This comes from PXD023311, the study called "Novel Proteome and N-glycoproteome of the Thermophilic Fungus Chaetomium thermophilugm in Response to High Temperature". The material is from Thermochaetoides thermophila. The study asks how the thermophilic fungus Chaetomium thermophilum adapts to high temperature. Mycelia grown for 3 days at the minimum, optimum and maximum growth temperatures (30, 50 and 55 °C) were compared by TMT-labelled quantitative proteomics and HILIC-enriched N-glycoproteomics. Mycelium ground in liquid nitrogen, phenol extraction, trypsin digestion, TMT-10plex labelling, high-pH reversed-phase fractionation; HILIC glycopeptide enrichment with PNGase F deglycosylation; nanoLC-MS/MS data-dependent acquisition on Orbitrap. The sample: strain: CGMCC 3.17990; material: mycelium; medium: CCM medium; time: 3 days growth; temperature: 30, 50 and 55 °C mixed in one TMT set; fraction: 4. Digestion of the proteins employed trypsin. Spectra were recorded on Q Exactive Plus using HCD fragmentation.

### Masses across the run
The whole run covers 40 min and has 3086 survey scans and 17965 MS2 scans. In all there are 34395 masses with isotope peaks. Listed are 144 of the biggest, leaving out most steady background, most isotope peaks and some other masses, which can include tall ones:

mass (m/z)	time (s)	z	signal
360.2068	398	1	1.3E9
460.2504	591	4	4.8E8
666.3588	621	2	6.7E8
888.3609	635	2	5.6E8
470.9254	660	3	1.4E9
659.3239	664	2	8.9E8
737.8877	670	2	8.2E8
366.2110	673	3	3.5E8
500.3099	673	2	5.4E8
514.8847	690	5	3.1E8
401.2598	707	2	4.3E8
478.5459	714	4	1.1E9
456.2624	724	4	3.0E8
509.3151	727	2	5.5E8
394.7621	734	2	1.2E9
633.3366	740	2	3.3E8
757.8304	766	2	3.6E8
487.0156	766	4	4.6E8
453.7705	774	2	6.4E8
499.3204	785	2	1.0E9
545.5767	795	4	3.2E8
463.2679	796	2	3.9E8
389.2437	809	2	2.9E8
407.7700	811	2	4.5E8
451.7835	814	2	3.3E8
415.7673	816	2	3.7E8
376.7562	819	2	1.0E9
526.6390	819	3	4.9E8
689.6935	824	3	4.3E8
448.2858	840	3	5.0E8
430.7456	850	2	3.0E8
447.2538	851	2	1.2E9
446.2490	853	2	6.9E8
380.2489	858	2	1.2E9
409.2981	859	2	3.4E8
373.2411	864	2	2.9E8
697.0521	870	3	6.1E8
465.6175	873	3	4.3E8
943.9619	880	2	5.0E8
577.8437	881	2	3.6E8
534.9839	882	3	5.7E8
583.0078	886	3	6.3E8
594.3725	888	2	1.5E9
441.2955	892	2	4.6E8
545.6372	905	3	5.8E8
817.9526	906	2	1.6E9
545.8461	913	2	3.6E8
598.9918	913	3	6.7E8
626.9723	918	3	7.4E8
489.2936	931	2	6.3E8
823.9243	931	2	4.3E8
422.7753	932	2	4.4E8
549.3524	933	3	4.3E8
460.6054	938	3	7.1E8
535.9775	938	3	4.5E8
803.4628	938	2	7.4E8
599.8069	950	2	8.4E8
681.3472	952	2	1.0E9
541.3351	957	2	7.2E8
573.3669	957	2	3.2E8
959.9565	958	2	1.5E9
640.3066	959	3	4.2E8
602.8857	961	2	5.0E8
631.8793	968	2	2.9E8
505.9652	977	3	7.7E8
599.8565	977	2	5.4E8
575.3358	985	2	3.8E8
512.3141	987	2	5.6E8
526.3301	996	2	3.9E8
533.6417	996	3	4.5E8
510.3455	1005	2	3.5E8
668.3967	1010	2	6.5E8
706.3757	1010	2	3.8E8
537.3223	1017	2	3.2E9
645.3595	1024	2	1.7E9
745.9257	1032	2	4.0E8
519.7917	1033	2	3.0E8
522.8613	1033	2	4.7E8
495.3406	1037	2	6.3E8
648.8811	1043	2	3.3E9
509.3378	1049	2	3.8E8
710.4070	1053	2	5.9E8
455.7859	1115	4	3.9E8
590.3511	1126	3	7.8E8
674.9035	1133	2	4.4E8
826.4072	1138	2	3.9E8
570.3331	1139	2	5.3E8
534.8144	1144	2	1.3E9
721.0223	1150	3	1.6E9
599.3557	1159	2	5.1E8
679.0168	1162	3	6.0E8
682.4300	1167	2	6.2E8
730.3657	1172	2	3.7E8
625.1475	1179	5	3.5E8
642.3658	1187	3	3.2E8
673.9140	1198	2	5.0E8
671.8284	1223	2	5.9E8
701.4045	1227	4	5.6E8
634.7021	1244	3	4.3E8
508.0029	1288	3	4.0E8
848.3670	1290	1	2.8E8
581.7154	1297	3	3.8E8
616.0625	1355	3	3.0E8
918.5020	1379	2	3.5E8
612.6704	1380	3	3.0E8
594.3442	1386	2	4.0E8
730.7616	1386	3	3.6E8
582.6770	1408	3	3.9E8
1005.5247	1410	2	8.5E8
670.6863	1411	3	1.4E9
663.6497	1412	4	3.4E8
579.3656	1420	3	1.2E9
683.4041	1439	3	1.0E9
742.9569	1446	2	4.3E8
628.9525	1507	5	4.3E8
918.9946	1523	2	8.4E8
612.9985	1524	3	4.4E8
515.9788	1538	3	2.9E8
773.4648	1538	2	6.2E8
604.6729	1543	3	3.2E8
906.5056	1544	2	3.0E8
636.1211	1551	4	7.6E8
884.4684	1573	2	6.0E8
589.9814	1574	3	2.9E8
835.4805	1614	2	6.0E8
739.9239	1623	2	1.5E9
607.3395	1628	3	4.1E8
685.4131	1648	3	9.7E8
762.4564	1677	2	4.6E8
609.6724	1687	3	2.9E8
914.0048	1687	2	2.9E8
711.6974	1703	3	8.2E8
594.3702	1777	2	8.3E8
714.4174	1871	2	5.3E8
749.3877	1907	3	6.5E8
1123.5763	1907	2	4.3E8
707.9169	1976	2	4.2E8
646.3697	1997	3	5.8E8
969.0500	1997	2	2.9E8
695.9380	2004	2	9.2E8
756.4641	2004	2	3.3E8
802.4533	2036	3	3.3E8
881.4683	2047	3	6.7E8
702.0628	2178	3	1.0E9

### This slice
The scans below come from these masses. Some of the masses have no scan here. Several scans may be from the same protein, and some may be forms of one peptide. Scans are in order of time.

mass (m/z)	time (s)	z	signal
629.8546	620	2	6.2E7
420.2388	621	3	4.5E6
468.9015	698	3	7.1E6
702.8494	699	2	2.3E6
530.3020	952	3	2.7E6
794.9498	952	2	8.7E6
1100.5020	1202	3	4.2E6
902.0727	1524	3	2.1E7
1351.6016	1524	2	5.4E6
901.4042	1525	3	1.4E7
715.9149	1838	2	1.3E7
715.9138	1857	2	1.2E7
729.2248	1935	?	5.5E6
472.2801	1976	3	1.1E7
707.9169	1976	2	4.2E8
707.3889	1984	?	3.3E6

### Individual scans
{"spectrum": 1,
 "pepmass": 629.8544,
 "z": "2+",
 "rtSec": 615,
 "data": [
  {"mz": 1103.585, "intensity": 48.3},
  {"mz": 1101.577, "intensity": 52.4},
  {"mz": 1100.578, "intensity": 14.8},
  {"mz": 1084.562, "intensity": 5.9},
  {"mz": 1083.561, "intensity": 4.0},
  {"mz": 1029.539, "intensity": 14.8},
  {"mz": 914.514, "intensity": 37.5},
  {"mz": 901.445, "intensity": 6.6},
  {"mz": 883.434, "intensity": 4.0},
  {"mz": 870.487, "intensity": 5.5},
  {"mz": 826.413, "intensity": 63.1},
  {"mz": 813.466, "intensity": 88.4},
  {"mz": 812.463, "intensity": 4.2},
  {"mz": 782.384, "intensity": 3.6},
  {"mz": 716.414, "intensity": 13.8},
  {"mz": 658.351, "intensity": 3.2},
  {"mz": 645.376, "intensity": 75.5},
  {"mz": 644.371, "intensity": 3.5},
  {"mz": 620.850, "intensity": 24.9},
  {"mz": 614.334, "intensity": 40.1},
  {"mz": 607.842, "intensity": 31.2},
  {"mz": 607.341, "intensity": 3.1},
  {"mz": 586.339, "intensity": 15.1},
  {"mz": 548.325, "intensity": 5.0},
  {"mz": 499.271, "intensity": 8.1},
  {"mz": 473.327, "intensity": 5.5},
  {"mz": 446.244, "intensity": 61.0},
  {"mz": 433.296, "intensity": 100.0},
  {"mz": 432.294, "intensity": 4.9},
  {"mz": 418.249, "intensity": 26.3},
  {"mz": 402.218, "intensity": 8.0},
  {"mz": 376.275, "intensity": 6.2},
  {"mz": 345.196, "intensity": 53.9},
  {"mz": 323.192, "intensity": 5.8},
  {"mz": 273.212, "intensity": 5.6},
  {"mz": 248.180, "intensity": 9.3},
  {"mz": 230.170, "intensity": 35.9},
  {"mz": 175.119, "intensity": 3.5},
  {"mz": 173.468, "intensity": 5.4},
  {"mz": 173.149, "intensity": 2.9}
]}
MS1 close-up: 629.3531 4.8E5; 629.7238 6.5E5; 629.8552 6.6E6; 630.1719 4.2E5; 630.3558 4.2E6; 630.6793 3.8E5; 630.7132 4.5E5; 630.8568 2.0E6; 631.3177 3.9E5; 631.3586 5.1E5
Identified fragments:
mz,ion
230.170,tag ion
323.192,y4²⁺
345.196,b1
376.275,y1
418.249,a2
433.296,y2
446.244,b2
548.325,y3
586.339,a4
614.334,b4
620.850,parent-H2O²⁺
645.376,y4
716.414,y5
813.466,y6
826.413,b6
883.434,b7
914.514,y7
Possible peptides:
1. (+229.16)-DTPAPDGK(+229.16) - 99%

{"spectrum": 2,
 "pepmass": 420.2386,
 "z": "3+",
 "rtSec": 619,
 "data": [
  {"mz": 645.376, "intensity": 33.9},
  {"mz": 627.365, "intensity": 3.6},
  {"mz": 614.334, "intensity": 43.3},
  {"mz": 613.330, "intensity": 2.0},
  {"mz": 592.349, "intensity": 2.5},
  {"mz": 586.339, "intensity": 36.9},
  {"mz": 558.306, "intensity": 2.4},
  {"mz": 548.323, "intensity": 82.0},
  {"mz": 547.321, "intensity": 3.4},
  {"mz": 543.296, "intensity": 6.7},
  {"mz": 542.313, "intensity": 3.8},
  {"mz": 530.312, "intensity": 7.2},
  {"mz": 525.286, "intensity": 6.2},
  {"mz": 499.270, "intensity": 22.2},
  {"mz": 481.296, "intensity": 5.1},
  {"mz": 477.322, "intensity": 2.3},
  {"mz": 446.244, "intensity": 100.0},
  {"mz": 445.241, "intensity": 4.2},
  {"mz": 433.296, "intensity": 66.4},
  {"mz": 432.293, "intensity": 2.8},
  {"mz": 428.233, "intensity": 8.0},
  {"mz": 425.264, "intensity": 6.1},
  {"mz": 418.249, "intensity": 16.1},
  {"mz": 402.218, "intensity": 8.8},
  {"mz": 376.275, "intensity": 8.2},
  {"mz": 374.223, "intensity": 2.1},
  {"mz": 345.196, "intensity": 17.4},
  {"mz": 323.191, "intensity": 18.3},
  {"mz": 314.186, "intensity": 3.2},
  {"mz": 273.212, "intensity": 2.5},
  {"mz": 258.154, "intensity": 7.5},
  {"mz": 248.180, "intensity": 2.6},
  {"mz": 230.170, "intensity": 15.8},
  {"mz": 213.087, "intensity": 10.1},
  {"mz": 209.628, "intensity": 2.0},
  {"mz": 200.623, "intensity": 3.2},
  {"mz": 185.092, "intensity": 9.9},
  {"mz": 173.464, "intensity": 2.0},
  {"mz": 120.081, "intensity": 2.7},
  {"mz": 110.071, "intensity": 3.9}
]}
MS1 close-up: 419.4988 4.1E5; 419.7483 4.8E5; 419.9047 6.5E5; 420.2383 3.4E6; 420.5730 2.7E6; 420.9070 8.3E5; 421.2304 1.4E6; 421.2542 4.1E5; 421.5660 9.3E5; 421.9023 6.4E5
The same neutral mass as scan 1, in a different charge state and at about the same time. Shared peaks include that scan's b1, b2, b4, y1, y2, y3, y4 and y4²⁺.
Identified fragments:
mz,ion
185.092,internal-PD-CO
213.087,internal-PD
230.170,tag ion
314.186,y4-H2O²⁺
323.191,y4²⁺
345.196,b1
376.275,y1
418.249,a2
428.233,b2-H2O
433.296,y2
446.244,b2
525.286,b3-H2O
530.312,y3-H2O
543.296,b3
548.323,y3
586.339,a4
614.334,b4
627.365,y4-H2O
645.376,y4
Possible peptides:
1. (+229.16)-DTPAPDGK(+229.16) - 99%

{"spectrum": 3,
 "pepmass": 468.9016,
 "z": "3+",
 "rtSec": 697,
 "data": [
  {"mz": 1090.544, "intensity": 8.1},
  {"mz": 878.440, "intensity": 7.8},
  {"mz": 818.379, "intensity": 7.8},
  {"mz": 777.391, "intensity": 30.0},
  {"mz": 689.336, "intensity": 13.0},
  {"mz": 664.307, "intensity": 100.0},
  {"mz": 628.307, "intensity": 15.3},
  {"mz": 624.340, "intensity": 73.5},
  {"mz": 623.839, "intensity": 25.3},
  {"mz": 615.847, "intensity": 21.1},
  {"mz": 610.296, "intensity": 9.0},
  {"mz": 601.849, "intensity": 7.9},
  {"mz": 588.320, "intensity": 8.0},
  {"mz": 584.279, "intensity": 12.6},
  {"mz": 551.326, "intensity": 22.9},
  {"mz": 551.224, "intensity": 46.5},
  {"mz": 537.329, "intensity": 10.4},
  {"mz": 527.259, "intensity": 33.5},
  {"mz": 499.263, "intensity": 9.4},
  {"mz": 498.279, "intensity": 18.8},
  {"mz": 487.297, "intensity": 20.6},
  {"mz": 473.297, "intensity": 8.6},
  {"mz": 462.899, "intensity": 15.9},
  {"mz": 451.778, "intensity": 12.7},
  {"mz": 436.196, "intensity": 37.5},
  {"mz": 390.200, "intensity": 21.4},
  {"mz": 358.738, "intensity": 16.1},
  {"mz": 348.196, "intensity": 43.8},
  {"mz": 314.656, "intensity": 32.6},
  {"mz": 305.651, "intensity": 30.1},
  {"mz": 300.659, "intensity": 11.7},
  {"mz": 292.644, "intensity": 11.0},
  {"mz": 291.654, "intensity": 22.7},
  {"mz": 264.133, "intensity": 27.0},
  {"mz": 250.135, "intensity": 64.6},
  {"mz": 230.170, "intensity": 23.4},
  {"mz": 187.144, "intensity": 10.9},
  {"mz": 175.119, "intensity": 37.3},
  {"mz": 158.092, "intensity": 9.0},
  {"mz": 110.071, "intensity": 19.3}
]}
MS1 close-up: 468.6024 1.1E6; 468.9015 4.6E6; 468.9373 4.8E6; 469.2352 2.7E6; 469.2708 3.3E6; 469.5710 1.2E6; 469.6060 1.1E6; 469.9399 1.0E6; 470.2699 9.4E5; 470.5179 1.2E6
Identified fragments:
mz,ion
110.071,immonium H
158.092,y1-NH3
175.119,y1
230.170,tag ion
264.133,b2²⁺
305.651,b3-H2O²⁺
314.656,b3²⁺
390.200,b1
436.196,y3
462.899,parent-H2O³⁺
499.263,a2
527.259,b2
551.224,y4
610.296,b3-H2O
628.307,b3
664.307,y5
777.391,y6
878.440,y7
Possible peptides:
1. (+229.16)-C(+57.02)HTILN(+0.98)C(+57.02)TR - 99%

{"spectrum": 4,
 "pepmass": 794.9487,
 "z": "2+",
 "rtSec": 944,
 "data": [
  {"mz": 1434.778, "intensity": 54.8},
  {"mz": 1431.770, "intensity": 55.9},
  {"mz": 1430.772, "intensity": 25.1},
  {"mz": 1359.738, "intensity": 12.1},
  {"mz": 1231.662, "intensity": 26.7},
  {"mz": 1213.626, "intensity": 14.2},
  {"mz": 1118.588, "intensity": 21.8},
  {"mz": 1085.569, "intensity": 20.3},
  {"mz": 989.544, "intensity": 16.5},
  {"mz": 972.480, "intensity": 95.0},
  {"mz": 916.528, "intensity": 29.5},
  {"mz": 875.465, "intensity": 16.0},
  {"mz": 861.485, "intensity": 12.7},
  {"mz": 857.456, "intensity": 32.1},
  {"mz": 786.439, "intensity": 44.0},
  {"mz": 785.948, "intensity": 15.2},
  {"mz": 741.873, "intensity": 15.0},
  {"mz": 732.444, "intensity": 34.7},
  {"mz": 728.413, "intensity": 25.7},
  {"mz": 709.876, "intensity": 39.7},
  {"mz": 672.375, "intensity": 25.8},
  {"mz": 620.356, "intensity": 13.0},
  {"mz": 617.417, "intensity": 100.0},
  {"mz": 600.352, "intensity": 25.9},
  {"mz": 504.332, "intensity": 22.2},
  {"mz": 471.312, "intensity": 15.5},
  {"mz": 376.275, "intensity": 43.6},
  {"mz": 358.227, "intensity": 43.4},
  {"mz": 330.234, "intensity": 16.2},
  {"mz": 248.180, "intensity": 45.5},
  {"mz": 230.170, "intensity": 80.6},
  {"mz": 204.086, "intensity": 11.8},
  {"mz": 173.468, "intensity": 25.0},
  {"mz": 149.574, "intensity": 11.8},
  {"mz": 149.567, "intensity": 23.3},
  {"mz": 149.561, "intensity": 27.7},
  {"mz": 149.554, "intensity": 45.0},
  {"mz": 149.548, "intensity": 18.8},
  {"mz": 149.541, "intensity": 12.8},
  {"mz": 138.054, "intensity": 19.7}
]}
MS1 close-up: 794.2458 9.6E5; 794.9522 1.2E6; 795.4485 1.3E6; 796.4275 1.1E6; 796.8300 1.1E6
Identified fragments:
mz,ion
230.170,tag ion
330.234,a1
358.227,b1
376.275,y1
471.312,b2
504.332,y2
600.352,b3
617.417,y3
728.413,b4
732.444,y4
785.948,parent-H2O²⁺
786.439,parent-NH3²⁺
857.456,b5
861.485,y5
972.480,b6
989.544,y6
1085.569,b7
1118.588,y7
1213.626,b8
1231.662,y8
Possible peptides:
1. (+229.16)-QLEQEN(+0.98)LQK(+229.16) - 99%

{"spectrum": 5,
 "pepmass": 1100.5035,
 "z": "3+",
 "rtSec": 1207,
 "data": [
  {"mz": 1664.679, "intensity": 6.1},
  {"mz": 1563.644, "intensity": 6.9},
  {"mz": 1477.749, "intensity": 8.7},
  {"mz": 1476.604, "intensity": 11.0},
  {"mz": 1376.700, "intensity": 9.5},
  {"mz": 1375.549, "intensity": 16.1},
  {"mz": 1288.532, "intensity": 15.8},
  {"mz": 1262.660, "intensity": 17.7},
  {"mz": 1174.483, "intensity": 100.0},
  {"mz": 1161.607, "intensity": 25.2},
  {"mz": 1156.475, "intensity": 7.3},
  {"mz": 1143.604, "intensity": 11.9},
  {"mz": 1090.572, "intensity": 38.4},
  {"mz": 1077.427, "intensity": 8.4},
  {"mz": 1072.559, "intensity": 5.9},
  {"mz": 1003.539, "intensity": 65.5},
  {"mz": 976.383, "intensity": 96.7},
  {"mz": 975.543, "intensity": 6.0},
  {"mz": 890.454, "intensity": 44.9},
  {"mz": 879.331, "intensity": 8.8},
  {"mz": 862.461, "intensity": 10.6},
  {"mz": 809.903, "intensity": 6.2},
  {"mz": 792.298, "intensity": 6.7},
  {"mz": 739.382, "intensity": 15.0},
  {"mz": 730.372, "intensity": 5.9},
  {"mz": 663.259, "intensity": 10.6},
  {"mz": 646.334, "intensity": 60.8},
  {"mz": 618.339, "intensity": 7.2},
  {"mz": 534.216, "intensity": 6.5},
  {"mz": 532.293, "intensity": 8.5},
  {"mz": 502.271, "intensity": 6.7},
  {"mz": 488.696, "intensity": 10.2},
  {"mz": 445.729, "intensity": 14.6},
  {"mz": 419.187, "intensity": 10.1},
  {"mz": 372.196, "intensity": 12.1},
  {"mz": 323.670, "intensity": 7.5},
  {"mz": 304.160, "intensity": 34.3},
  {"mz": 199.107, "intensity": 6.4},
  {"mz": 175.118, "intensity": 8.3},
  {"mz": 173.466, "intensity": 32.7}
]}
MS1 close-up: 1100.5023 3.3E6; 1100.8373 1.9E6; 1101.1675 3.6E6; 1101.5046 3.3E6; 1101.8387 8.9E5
Identified fragments:
mz,ion
175.118,y1
199.107,internal-PT
304.160,y2
419.187,y3
488.696,y8²⁺
532.293,b3
534.216,y4
618.339,a4
646.334,b4
663.259,y5
792.298,y6
862.461,a6
879.331,y7
890.454,b6
975.543,a7
976.383,y8
1003.539,b7
1072.559,b8-H2O
1077.427,y9
1090.572,b8
1143.604,b9-H2O
1156.475,y10-H2O
1161.607,b9
1174.483,y10
1262.660,b10
1288.532,y11
1375.549,y12
1376.700,b11
1476.604,y13
1477.749,b12
1563.644,y14
1664.679,y15
Possible peptides:
1. (+229.16)-TSNNPFLSATNTGTTSTSNPTPSEEDDER - 99%

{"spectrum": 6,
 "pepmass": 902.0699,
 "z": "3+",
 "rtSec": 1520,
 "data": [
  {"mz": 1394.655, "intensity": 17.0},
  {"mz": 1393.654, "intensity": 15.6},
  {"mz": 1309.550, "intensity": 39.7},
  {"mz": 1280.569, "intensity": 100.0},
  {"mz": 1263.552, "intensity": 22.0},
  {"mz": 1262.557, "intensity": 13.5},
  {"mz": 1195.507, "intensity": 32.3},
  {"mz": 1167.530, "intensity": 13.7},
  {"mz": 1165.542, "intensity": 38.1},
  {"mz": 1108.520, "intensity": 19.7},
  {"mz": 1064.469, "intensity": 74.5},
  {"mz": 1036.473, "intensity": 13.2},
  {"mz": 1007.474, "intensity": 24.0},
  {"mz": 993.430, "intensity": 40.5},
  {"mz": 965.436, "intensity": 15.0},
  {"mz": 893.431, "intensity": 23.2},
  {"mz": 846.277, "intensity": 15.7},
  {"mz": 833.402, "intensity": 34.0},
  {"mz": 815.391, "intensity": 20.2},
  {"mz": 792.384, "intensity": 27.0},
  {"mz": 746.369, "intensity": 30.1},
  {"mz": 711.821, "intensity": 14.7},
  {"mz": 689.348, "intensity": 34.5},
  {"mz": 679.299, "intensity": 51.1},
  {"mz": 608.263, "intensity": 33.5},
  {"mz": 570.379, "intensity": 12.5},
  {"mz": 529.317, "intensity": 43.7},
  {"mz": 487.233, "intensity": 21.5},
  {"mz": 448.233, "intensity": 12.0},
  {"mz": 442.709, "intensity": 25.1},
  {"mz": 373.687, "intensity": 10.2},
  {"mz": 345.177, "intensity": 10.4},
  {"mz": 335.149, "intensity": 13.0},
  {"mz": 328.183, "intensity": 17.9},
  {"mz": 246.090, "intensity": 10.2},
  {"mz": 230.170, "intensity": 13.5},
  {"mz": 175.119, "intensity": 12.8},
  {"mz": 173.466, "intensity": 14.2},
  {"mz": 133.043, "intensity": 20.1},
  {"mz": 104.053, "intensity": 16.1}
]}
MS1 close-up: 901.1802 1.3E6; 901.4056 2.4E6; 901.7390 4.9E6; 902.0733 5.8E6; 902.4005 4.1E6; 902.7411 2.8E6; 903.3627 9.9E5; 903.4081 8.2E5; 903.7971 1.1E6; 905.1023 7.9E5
Identified fragments:
mz,ion
104.053,immonium M
133.043,immonium C(cam)
175.119,y1
230.170,tag ion
246.090,internal-MN
335.149,y2
448.233,y3
529.317,b3
608.263,y4
679.299,y5
689.348,b4
746.369,b5
792.384,y6
815.391,b6-H2O
833.402,b6
893.431,y7
965.436,a7
993.430,b7
1007.474,y8
1036.473,a8
1064.469,b8
1108.520,y9
1165.542,y10
1195.507,b9
1262.557,y11-H2O
1263.552,y11-NH3
1280.569,y11
1309.550,b10
1393.654,y12
1394.655,y12 iso1
Possible peptides:
1. (+229.16)-EGIC(+57.02)GSC(+57.02)AMNIN(+0.98)GTNTLAC(+57.02)LC(+57.02)R at M+2 - 90%

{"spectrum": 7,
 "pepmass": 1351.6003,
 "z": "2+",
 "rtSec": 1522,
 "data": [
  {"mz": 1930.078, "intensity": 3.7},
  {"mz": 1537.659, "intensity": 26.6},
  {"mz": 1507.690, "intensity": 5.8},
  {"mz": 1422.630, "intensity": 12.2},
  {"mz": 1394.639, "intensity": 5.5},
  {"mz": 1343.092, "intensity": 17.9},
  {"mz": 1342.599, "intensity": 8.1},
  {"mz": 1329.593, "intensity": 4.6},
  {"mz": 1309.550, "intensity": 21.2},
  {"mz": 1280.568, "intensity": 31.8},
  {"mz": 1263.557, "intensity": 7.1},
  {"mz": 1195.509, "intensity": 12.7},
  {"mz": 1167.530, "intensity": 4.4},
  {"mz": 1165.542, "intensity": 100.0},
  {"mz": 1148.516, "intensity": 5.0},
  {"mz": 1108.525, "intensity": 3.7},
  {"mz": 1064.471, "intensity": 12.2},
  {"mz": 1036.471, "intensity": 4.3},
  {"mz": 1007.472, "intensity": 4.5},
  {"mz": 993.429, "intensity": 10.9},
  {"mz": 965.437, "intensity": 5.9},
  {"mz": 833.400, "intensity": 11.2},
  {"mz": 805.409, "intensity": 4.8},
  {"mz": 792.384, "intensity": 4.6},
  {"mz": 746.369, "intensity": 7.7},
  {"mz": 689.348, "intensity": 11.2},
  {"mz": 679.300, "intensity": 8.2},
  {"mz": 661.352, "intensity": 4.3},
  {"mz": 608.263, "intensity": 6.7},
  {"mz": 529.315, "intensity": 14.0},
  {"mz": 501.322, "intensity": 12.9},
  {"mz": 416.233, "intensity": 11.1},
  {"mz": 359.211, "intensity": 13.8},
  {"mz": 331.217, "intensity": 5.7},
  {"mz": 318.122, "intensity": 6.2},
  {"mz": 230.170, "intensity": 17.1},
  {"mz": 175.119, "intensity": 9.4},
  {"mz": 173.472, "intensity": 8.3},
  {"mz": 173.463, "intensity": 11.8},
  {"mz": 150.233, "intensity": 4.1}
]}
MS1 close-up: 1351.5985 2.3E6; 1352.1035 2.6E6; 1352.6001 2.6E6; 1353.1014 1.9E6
Identified fragments:
mz,ion
175.119,y1
230.170,tag ion
318.122,y2-NH3
331.217,a1
359.211,b1
416.233,b2
501.322,a3
529.315,b3
608.263,y4
661.352,a4
679.300,y5
689.348,b4
746.369,b5
792.384,y6
805.409,a6
833.400,b6
965.437,a7
993.429,b7
1007.472,y8
1036.471,a8
1064.471,b8
1108.525,y9
1148.516,y10-NH3
1165.542,y10
1195.509,b9
1280.568,y11
1309.550,b10
1342.599,parent-H2O²⁺
1343.092,parent-NH3²⁺
1394.639,a11
1422.630,b11
1507.690,y13
1537.659,b12
Possible peptides:
1. (+229.16)-EGIC(+57.02)GSC(+57.02)AMNIN(+0.98)GTNTLAC(+57.02)LC(+57.02)R - 99%

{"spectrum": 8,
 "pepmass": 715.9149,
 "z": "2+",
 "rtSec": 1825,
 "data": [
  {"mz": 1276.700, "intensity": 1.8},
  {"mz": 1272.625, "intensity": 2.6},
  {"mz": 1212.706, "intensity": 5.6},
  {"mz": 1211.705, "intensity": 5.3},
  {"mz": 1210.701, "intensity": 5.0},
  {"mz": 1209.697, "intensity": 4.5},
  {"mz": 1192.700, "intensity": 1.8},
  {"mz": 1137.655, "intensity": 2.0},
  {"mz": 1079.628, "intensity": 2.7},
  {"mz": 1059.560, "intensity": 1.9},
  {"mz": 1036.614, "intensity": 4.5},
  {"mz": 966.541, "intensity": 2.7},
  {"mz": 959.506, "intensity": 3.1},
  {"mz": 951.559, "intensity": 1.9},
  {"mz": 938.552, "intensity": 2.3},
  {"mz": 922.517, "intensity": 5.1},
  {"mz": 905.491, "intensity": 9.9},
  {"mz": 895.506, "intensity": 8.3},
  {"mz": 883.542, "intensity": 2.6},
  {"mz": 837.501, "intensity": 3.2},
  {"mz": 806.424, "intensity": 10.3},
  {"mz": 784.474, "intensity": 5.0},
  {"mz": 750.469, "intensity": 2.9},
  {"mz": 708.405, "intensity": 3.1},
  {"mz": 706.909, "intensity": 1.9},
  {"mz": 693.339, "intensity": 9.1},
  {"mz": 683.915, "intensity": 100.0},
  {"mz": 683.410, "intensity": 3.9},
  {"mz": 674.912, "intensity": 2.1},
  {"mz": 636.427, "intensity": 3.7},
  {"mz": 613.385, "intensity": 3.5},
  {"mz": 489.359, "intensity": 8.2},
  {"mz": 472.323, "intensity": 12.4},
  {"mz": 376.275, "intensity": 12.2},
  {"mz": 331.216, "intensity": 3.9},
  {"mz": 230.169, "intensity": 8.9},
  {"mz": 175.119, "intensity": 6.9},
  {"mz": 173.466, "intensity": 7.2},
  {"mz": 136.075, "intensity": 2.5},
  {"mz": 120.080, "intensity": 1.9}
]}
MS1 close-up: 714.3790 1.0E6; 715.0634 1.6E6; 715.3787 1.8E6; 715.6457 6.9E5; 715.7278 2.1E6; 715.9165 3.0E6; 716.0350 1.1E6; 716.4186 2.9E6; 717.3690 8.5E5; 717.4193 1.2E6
Identified fragments:
mz,ion
175.119,y1
230.169,tag ion
331.216,b1
472.323,y4
683.410,y6-NH3
683.915,parent-CH4SO²⁺
706.909,parent-H2O²⁺
895.506,b7-CH4SO
959.506,b7
966.541,b8-CH4SO
1036.614,y10-CH4SO
1079.628,b9-CH4SO
Possible peptides:
1. (+229.16)-TGPM(+15.99)VLDALLR - 90%

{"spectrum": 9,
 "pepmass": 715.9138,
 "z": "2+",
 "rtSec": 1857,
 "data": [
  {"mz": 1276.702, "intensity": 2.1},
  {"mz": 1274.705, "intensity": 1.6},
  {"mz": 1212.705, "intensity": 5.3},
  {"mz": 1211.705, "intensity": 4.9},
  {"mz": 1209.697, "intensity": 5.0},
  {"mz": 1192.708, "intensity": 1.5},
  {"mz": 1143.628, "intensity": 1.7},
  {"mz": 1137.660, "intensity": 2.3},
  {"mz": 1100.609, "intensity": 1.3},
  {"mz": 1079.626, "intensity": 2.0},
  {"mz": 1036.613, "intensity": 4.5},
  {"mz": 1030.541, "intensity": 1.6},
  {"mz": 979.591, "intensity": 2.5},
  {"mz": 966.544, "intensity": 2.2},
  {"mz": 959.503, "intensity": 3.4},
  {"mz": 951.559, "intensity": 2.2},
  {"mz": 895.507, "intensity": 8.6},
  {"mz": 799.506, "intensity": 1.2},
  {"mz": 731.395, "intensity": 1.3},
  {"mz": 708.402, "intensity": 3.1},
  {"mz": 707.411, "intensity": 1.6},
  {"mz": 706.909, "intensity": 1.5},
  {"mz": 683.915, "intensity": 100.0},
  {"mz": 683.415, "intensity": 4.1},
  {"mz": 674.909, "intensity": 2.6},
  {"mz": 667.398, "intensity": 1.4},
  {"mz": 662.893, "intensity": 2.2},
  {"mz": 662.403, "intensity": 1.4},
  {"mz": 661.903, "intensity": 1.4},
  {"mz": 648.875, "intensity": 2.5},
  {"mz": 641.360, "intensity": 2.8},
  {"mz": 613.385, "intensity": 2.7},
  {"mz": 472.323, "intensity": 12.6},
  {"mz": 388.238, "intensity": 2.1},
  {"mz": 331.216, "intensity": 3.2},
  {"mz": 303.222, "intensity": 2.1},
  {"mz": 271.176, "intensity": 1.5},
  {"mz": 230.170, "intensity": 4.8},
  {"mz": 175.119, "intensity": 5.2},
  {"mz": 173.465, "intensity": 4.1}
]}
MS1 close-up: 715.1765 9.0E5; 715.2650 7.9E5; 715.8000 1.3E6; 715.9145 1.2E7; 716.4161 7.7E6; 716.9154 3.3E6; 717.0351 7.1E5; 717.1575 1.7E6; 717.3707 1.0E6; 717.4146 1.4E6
The same precursor as scan 8. Recurring here: scan 8's b1, b7, y1 and y4.
Identified fragments:
mz,ion
175.119,y1
230.170,tag ion
271.176,y2-NH3
303.222,a1
331.216,b1
388.238,b2
472.323,y4
667.398,b5-CH4SO
683.915,parent-CH4SO²⁺
706.909,parent-H2O²⁺
707.411,parent-H2O²⁺ iso1
731.395,b5
799.506,y7
895.507,b7-CH4SO
959.503,b7
966.544,b8-CH4SO
979.591,y9-CH4SO
1030.541,b8
1036.613,y10-CH4SO
1079.626,b9-CH4SO
1100.609,y10
1143.628,b9
1192.708,b10-CH4SO
Possible peptides:
1. (+229.16)-TGPM(+15.99)VLDALLR - 99%

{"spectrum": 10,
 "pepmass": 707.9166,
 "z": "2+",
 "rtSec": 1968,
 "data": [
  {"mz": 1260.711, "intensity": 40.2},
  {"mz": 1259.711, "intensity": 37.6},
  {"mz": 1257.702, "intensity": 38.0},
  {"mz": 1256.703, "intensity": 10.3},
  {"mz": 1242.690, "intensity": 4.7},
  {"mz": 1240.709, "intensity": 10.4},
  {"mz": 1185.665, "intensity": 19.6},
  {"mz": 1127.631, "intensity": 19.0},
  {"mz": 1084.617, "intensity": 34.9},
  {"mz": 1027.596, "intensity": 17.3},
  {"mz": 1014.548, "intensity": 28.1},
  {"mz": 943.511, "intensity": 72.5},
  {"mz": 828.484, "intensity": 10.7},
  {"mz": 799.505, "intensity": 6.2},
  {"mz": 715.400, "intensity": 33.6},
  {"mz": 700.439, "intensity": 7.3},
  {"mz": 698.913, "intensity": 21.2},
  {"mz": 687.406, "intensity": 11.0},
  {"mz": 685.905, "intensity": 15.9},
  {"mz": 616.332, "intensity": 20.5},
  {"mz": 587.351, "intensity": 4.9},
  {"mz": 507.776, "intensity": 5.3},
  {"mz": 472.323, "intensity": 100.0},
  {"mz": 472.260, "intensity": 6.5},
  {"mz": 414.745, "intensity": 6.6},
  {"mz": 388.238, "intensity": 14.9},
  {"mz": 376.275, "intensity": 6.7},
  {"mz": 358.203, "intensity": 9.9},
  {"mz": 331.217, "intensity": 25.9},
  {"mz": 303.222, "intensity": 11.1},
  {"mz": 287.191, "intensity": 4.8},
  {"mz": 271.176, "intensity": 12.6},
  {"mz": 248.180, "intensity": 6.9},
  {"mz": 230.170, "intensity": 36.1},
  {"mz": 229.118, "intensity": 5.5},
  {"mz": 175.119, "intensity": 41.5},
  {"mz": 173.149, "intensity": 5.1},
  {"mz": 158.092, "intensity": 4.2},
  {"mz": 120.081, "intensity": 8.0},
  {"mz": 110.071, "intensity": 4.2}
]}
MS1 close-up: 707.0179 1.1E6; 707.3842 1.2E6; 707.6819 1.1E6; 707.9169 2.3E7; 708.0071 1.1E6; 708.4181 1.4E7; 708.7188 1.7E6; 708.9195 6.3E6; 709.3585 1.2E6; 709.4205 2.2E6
Relative to scan 9, the neutral mass is about 15.99 Da lighter. Shared peaks include that scan's b1, b2, y1, y4 and y7. Moved by the same mass: scan 9's b5 to 715.400, b7 to 943.511, b8 to 1014.548, b9 to 1127.631, y10 to 1084.617.
Identified fragments:
mz,ion
158.092,y1-NH3
175.119,y1
229.118,internal-LD
230.170,tag ion
271.176,y2-NH3
303.222,a1
331.217,b1
388.238,b2
472.323,y4
587.351,y5
616.332,b4
687.406,a5
698.913,parent-H2O²⁺
700.439,y6
715.400,b5
799.505,y7
828.484,b6
943.511,b7
1014.548,b8
1027.596,y9
1084.617,y10
1127.631,b9
1240.709,b10
Possible peptides:
1. (+229.16)-TGPMVLDALLR - 99%

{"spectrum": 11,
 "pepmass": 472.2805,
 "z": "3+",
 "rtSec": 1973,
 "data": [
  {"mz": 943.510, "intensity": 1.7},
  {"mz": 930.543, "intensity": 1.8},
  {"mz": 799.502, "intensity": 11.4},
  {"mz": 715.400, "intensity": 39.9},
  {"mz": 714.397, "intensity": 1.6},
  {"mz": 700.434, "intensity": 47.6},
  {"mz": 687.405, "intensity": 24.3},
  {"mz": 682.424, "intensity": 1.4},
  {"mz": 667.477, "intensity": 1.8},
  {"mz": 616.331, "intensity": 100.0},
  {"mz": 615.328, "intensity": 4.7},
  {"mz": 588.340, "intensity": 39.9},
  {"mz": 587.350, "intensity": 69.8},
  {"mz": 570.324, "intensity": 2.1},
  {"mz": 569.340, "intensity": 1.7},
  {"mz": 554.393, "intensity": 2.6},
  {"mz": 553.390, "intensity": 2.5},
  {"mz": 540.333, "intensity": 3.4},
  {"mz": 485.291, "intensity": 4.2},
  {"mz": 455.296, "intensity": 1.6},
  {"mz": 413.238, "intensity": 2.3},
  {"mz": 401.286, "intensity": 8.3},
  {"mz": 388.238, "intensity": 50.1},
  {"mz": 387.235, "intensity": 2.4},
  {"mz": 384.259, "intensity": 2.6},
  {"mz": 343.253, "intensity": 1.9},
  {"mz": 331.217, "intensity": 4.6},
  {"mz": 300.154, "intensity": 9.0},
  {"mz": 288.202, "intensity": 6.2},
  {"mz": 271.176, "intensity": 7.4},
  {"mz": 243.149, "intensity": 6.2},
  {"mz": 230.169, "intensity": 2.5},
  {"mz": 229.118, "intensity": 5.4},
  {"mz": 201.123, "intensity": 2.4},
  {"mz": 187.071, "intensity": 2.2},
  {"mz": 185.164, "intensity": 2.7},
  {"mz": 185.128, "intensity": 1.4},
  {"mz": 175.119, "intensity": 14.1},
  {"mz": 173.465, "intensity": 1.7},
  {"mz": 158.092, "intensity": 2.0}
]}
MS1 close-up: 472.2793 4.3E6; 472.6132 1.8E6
The same neutral mass as scan 10, in a different charge state and at about the same time. Shared peaks include scan 10's b2, b4, b5, b7, y1, y5, y6 and y7.
Identified fragments:
mz,ion
158.092,y1-NH3
175.119,y1
185.128,internal-AL
187.071,internal-DA
201.123,internal-LD-CO
229.118,internal-LD
230.169,tag ion
271.176,y2-NH3
288.202,y2
300.154,internal-LDA
331.217,b1
384.259,y3-NH3
388.238,b2
401.286,y3
413.238,internal-LDAL
455.296,y4-NH3
485.291,b3
569.340,y5-H2O
570.324,y5-NH3
587.350,y5
588.340,a4
616.331,b4
682.424,y6-H2O
687.405,a5
700.434,y6
715.400,b5
799.502,y7
930.543,y8
943.510,b7
Possible peptides:
1. (+229.16)-TGPMVLDALLR - 99%

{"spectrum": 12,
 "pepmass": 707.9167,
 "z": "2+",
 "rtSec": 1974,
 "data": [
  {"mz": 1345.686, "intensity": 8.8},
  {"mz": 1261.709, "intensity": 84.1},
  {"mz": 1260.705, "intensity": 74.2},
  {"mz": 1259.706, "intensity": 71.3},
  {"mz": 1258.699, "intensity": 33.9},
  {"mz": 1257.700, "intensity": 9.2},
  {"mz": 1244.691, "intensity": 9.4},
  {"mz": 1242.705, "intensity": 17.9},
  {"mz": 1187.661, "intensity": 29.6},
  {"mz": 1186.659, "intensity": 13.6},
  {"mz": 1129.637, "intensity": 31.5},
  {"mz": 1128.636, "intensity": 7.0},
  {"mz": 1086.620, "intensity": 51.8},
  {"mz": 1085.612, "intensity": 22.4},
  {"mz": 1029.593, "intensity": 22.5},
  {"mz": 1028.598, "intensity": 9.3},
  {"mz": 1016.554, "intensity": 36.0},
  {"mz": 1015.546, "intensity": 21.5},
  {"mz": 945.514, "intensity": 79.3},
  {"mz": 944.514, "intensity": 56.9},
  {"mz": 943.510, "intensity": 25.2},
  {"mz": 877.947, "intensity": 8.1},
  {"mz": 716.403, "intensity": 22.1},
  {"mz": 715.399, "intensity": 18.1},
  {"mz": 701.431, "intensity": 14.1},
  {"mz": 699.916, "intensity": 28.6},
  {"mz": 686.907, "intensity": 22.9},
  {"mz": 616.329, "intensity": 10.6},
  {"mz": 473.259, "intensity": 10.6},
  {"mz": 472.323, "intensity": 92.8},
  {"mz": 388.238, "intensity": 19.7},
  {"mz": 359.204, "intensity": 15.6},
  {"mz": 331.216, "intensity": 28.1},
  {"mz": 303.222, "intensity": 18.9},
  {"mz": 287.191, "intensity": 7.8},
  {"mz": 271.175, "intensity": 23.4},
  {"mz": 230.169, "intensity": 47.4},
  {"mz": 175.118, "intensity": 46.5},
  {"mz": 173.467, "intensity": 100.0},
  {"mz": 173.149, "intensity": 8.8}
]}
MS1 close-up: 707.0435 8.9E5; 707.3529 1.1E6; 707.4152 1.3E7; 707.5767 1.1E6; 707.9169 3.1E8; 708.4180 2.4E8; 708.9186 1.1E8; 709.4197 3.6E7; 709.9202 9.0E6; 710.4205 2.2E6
Same precursor as scan 10 and at about the same time. The peaks in common include that scan's b1, b2, b4, b5, b7, y1 and y4.
Identified fragments:
mz,ion
175.118,y1
230.169,tag ion
271.175,y2-NH3
303.222,a1
331.216,b1
388.238,b2
472.323,y4
616.329,b4
715.399,b5
943.510,b7
Possible peptides:
1. (+229.16)-TGPMVLDALLR - 99%

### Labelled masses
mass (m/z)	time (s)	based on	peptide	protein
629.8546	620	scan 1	(+229.16)-DTPAPDGK(+229.16)	Succinate dehydrogenase [ubiquinone] iron-sulfur subunit, mitochondrial (G0SBU7)
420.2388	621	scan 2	(+229.16)-DTPAPDGK(+229.16)	Succinate dehydrogenase [ubiquinone] iron-sulfur subunit, mitochondrial (G0SBU7)
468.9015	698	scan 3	(+229.16)-C(+57.02)HTILN(+0.98)C(+57.02)TR	Succinate dehydrogenase [ubiquinone] iron-sulfur subunit, mitochondrial (G0SBU7)
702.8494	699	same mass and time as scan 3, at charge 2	(+229.16)-C(+57.02)HTILN(+0.98)C(+57.02)TR	Succinate dehydrogenase [ubiquinone] iron-sulfur subunit, mitochondrial (G0SBU7)
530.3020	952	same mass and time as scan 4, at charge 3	(+229.16)-QLEQEN(+0.98)LQK(+229.16)	Putative tropomyosin protein (G0S7E8)
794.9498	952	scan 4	(+229.16)-QLEQEN(+0.98)LQK(+229.16)	Putative tropomyosin protein (G0S7E8)
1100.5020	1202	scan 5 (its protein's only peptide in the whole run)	(+229.16)-TSNNPFLSATNTGTTSTSNPTPSEEDDER	WW domain-containing protein (G0S036) (rests on one peptide)
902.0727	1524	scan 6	(+229.16)-EGIC(+57.02)GSC(+57.02)AMNIN(+0.98)GTNTLAC(+57.02)LC(+57.02)R at M+2	Succinate dehydrogenase [ubiquinone] iron-sulfur subunit, mitochondrial (G0SBU7)
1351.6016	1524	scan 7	(+229.16)-EGIC(+57.02)GSC(+57.02)AMNIN(+0.98)GTNTLAC(+57.02)LC(+57.02)R	Succinate dehydrogenase [ubiquinone] iron-sulfur subunit, mitochondrial (G0SBU7)
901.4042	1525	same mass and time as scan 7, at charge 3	(+229.16)-EGIC(+57.02)GSC(+57.02)AMNIN(+0.98)GTNTLAC(+57.02)LC(+57.02)R	Succinate dehydrogenase [ubiquinone] iron-sulfur subunit, mitochondrial (G0SBU7)
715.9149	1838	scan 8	(+229.16)-TGPM(+15.99)VLDALLR	Succinate dehydrogenase [ubiquinone] iron-sulfur subunit, mitochondrial (G0SBU7)
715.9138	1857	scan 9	(+229.16)-TGPM(+15.99)VLDALLR	Succinate dehydrogenase [ubiquinone] iron-sulfur subunit, mitochondrial (G0SBU7)
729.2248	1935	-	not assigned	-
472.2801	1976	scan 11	(+229.16)-TGPMVLDALLR	Succinate dehydrogenase [ubiquinone] iron-sulfur subunit, mitochondrial (G0SBU7)
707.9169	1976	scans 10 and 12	(+229.16)-TGPMVLDALLR	Succinate dehydrogenase [ubiquinone] iron-sulfur subunit, mitochondrial (G0SBU7)
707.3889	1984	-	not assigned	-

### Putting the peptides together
- Scans 1, 2, 3, 6, 7, 8, 9, 10, 11 and 12: 4 peptides of Succinate dehydrogenase [ubiquinone] iron-sulfur subunit, mitochondrial (CTHT_0054850, G0SBU7, Chaetomium thermophilum). These scans cover residues 84-94, 111-132, 176-183 and 258-266 of its 287 residues.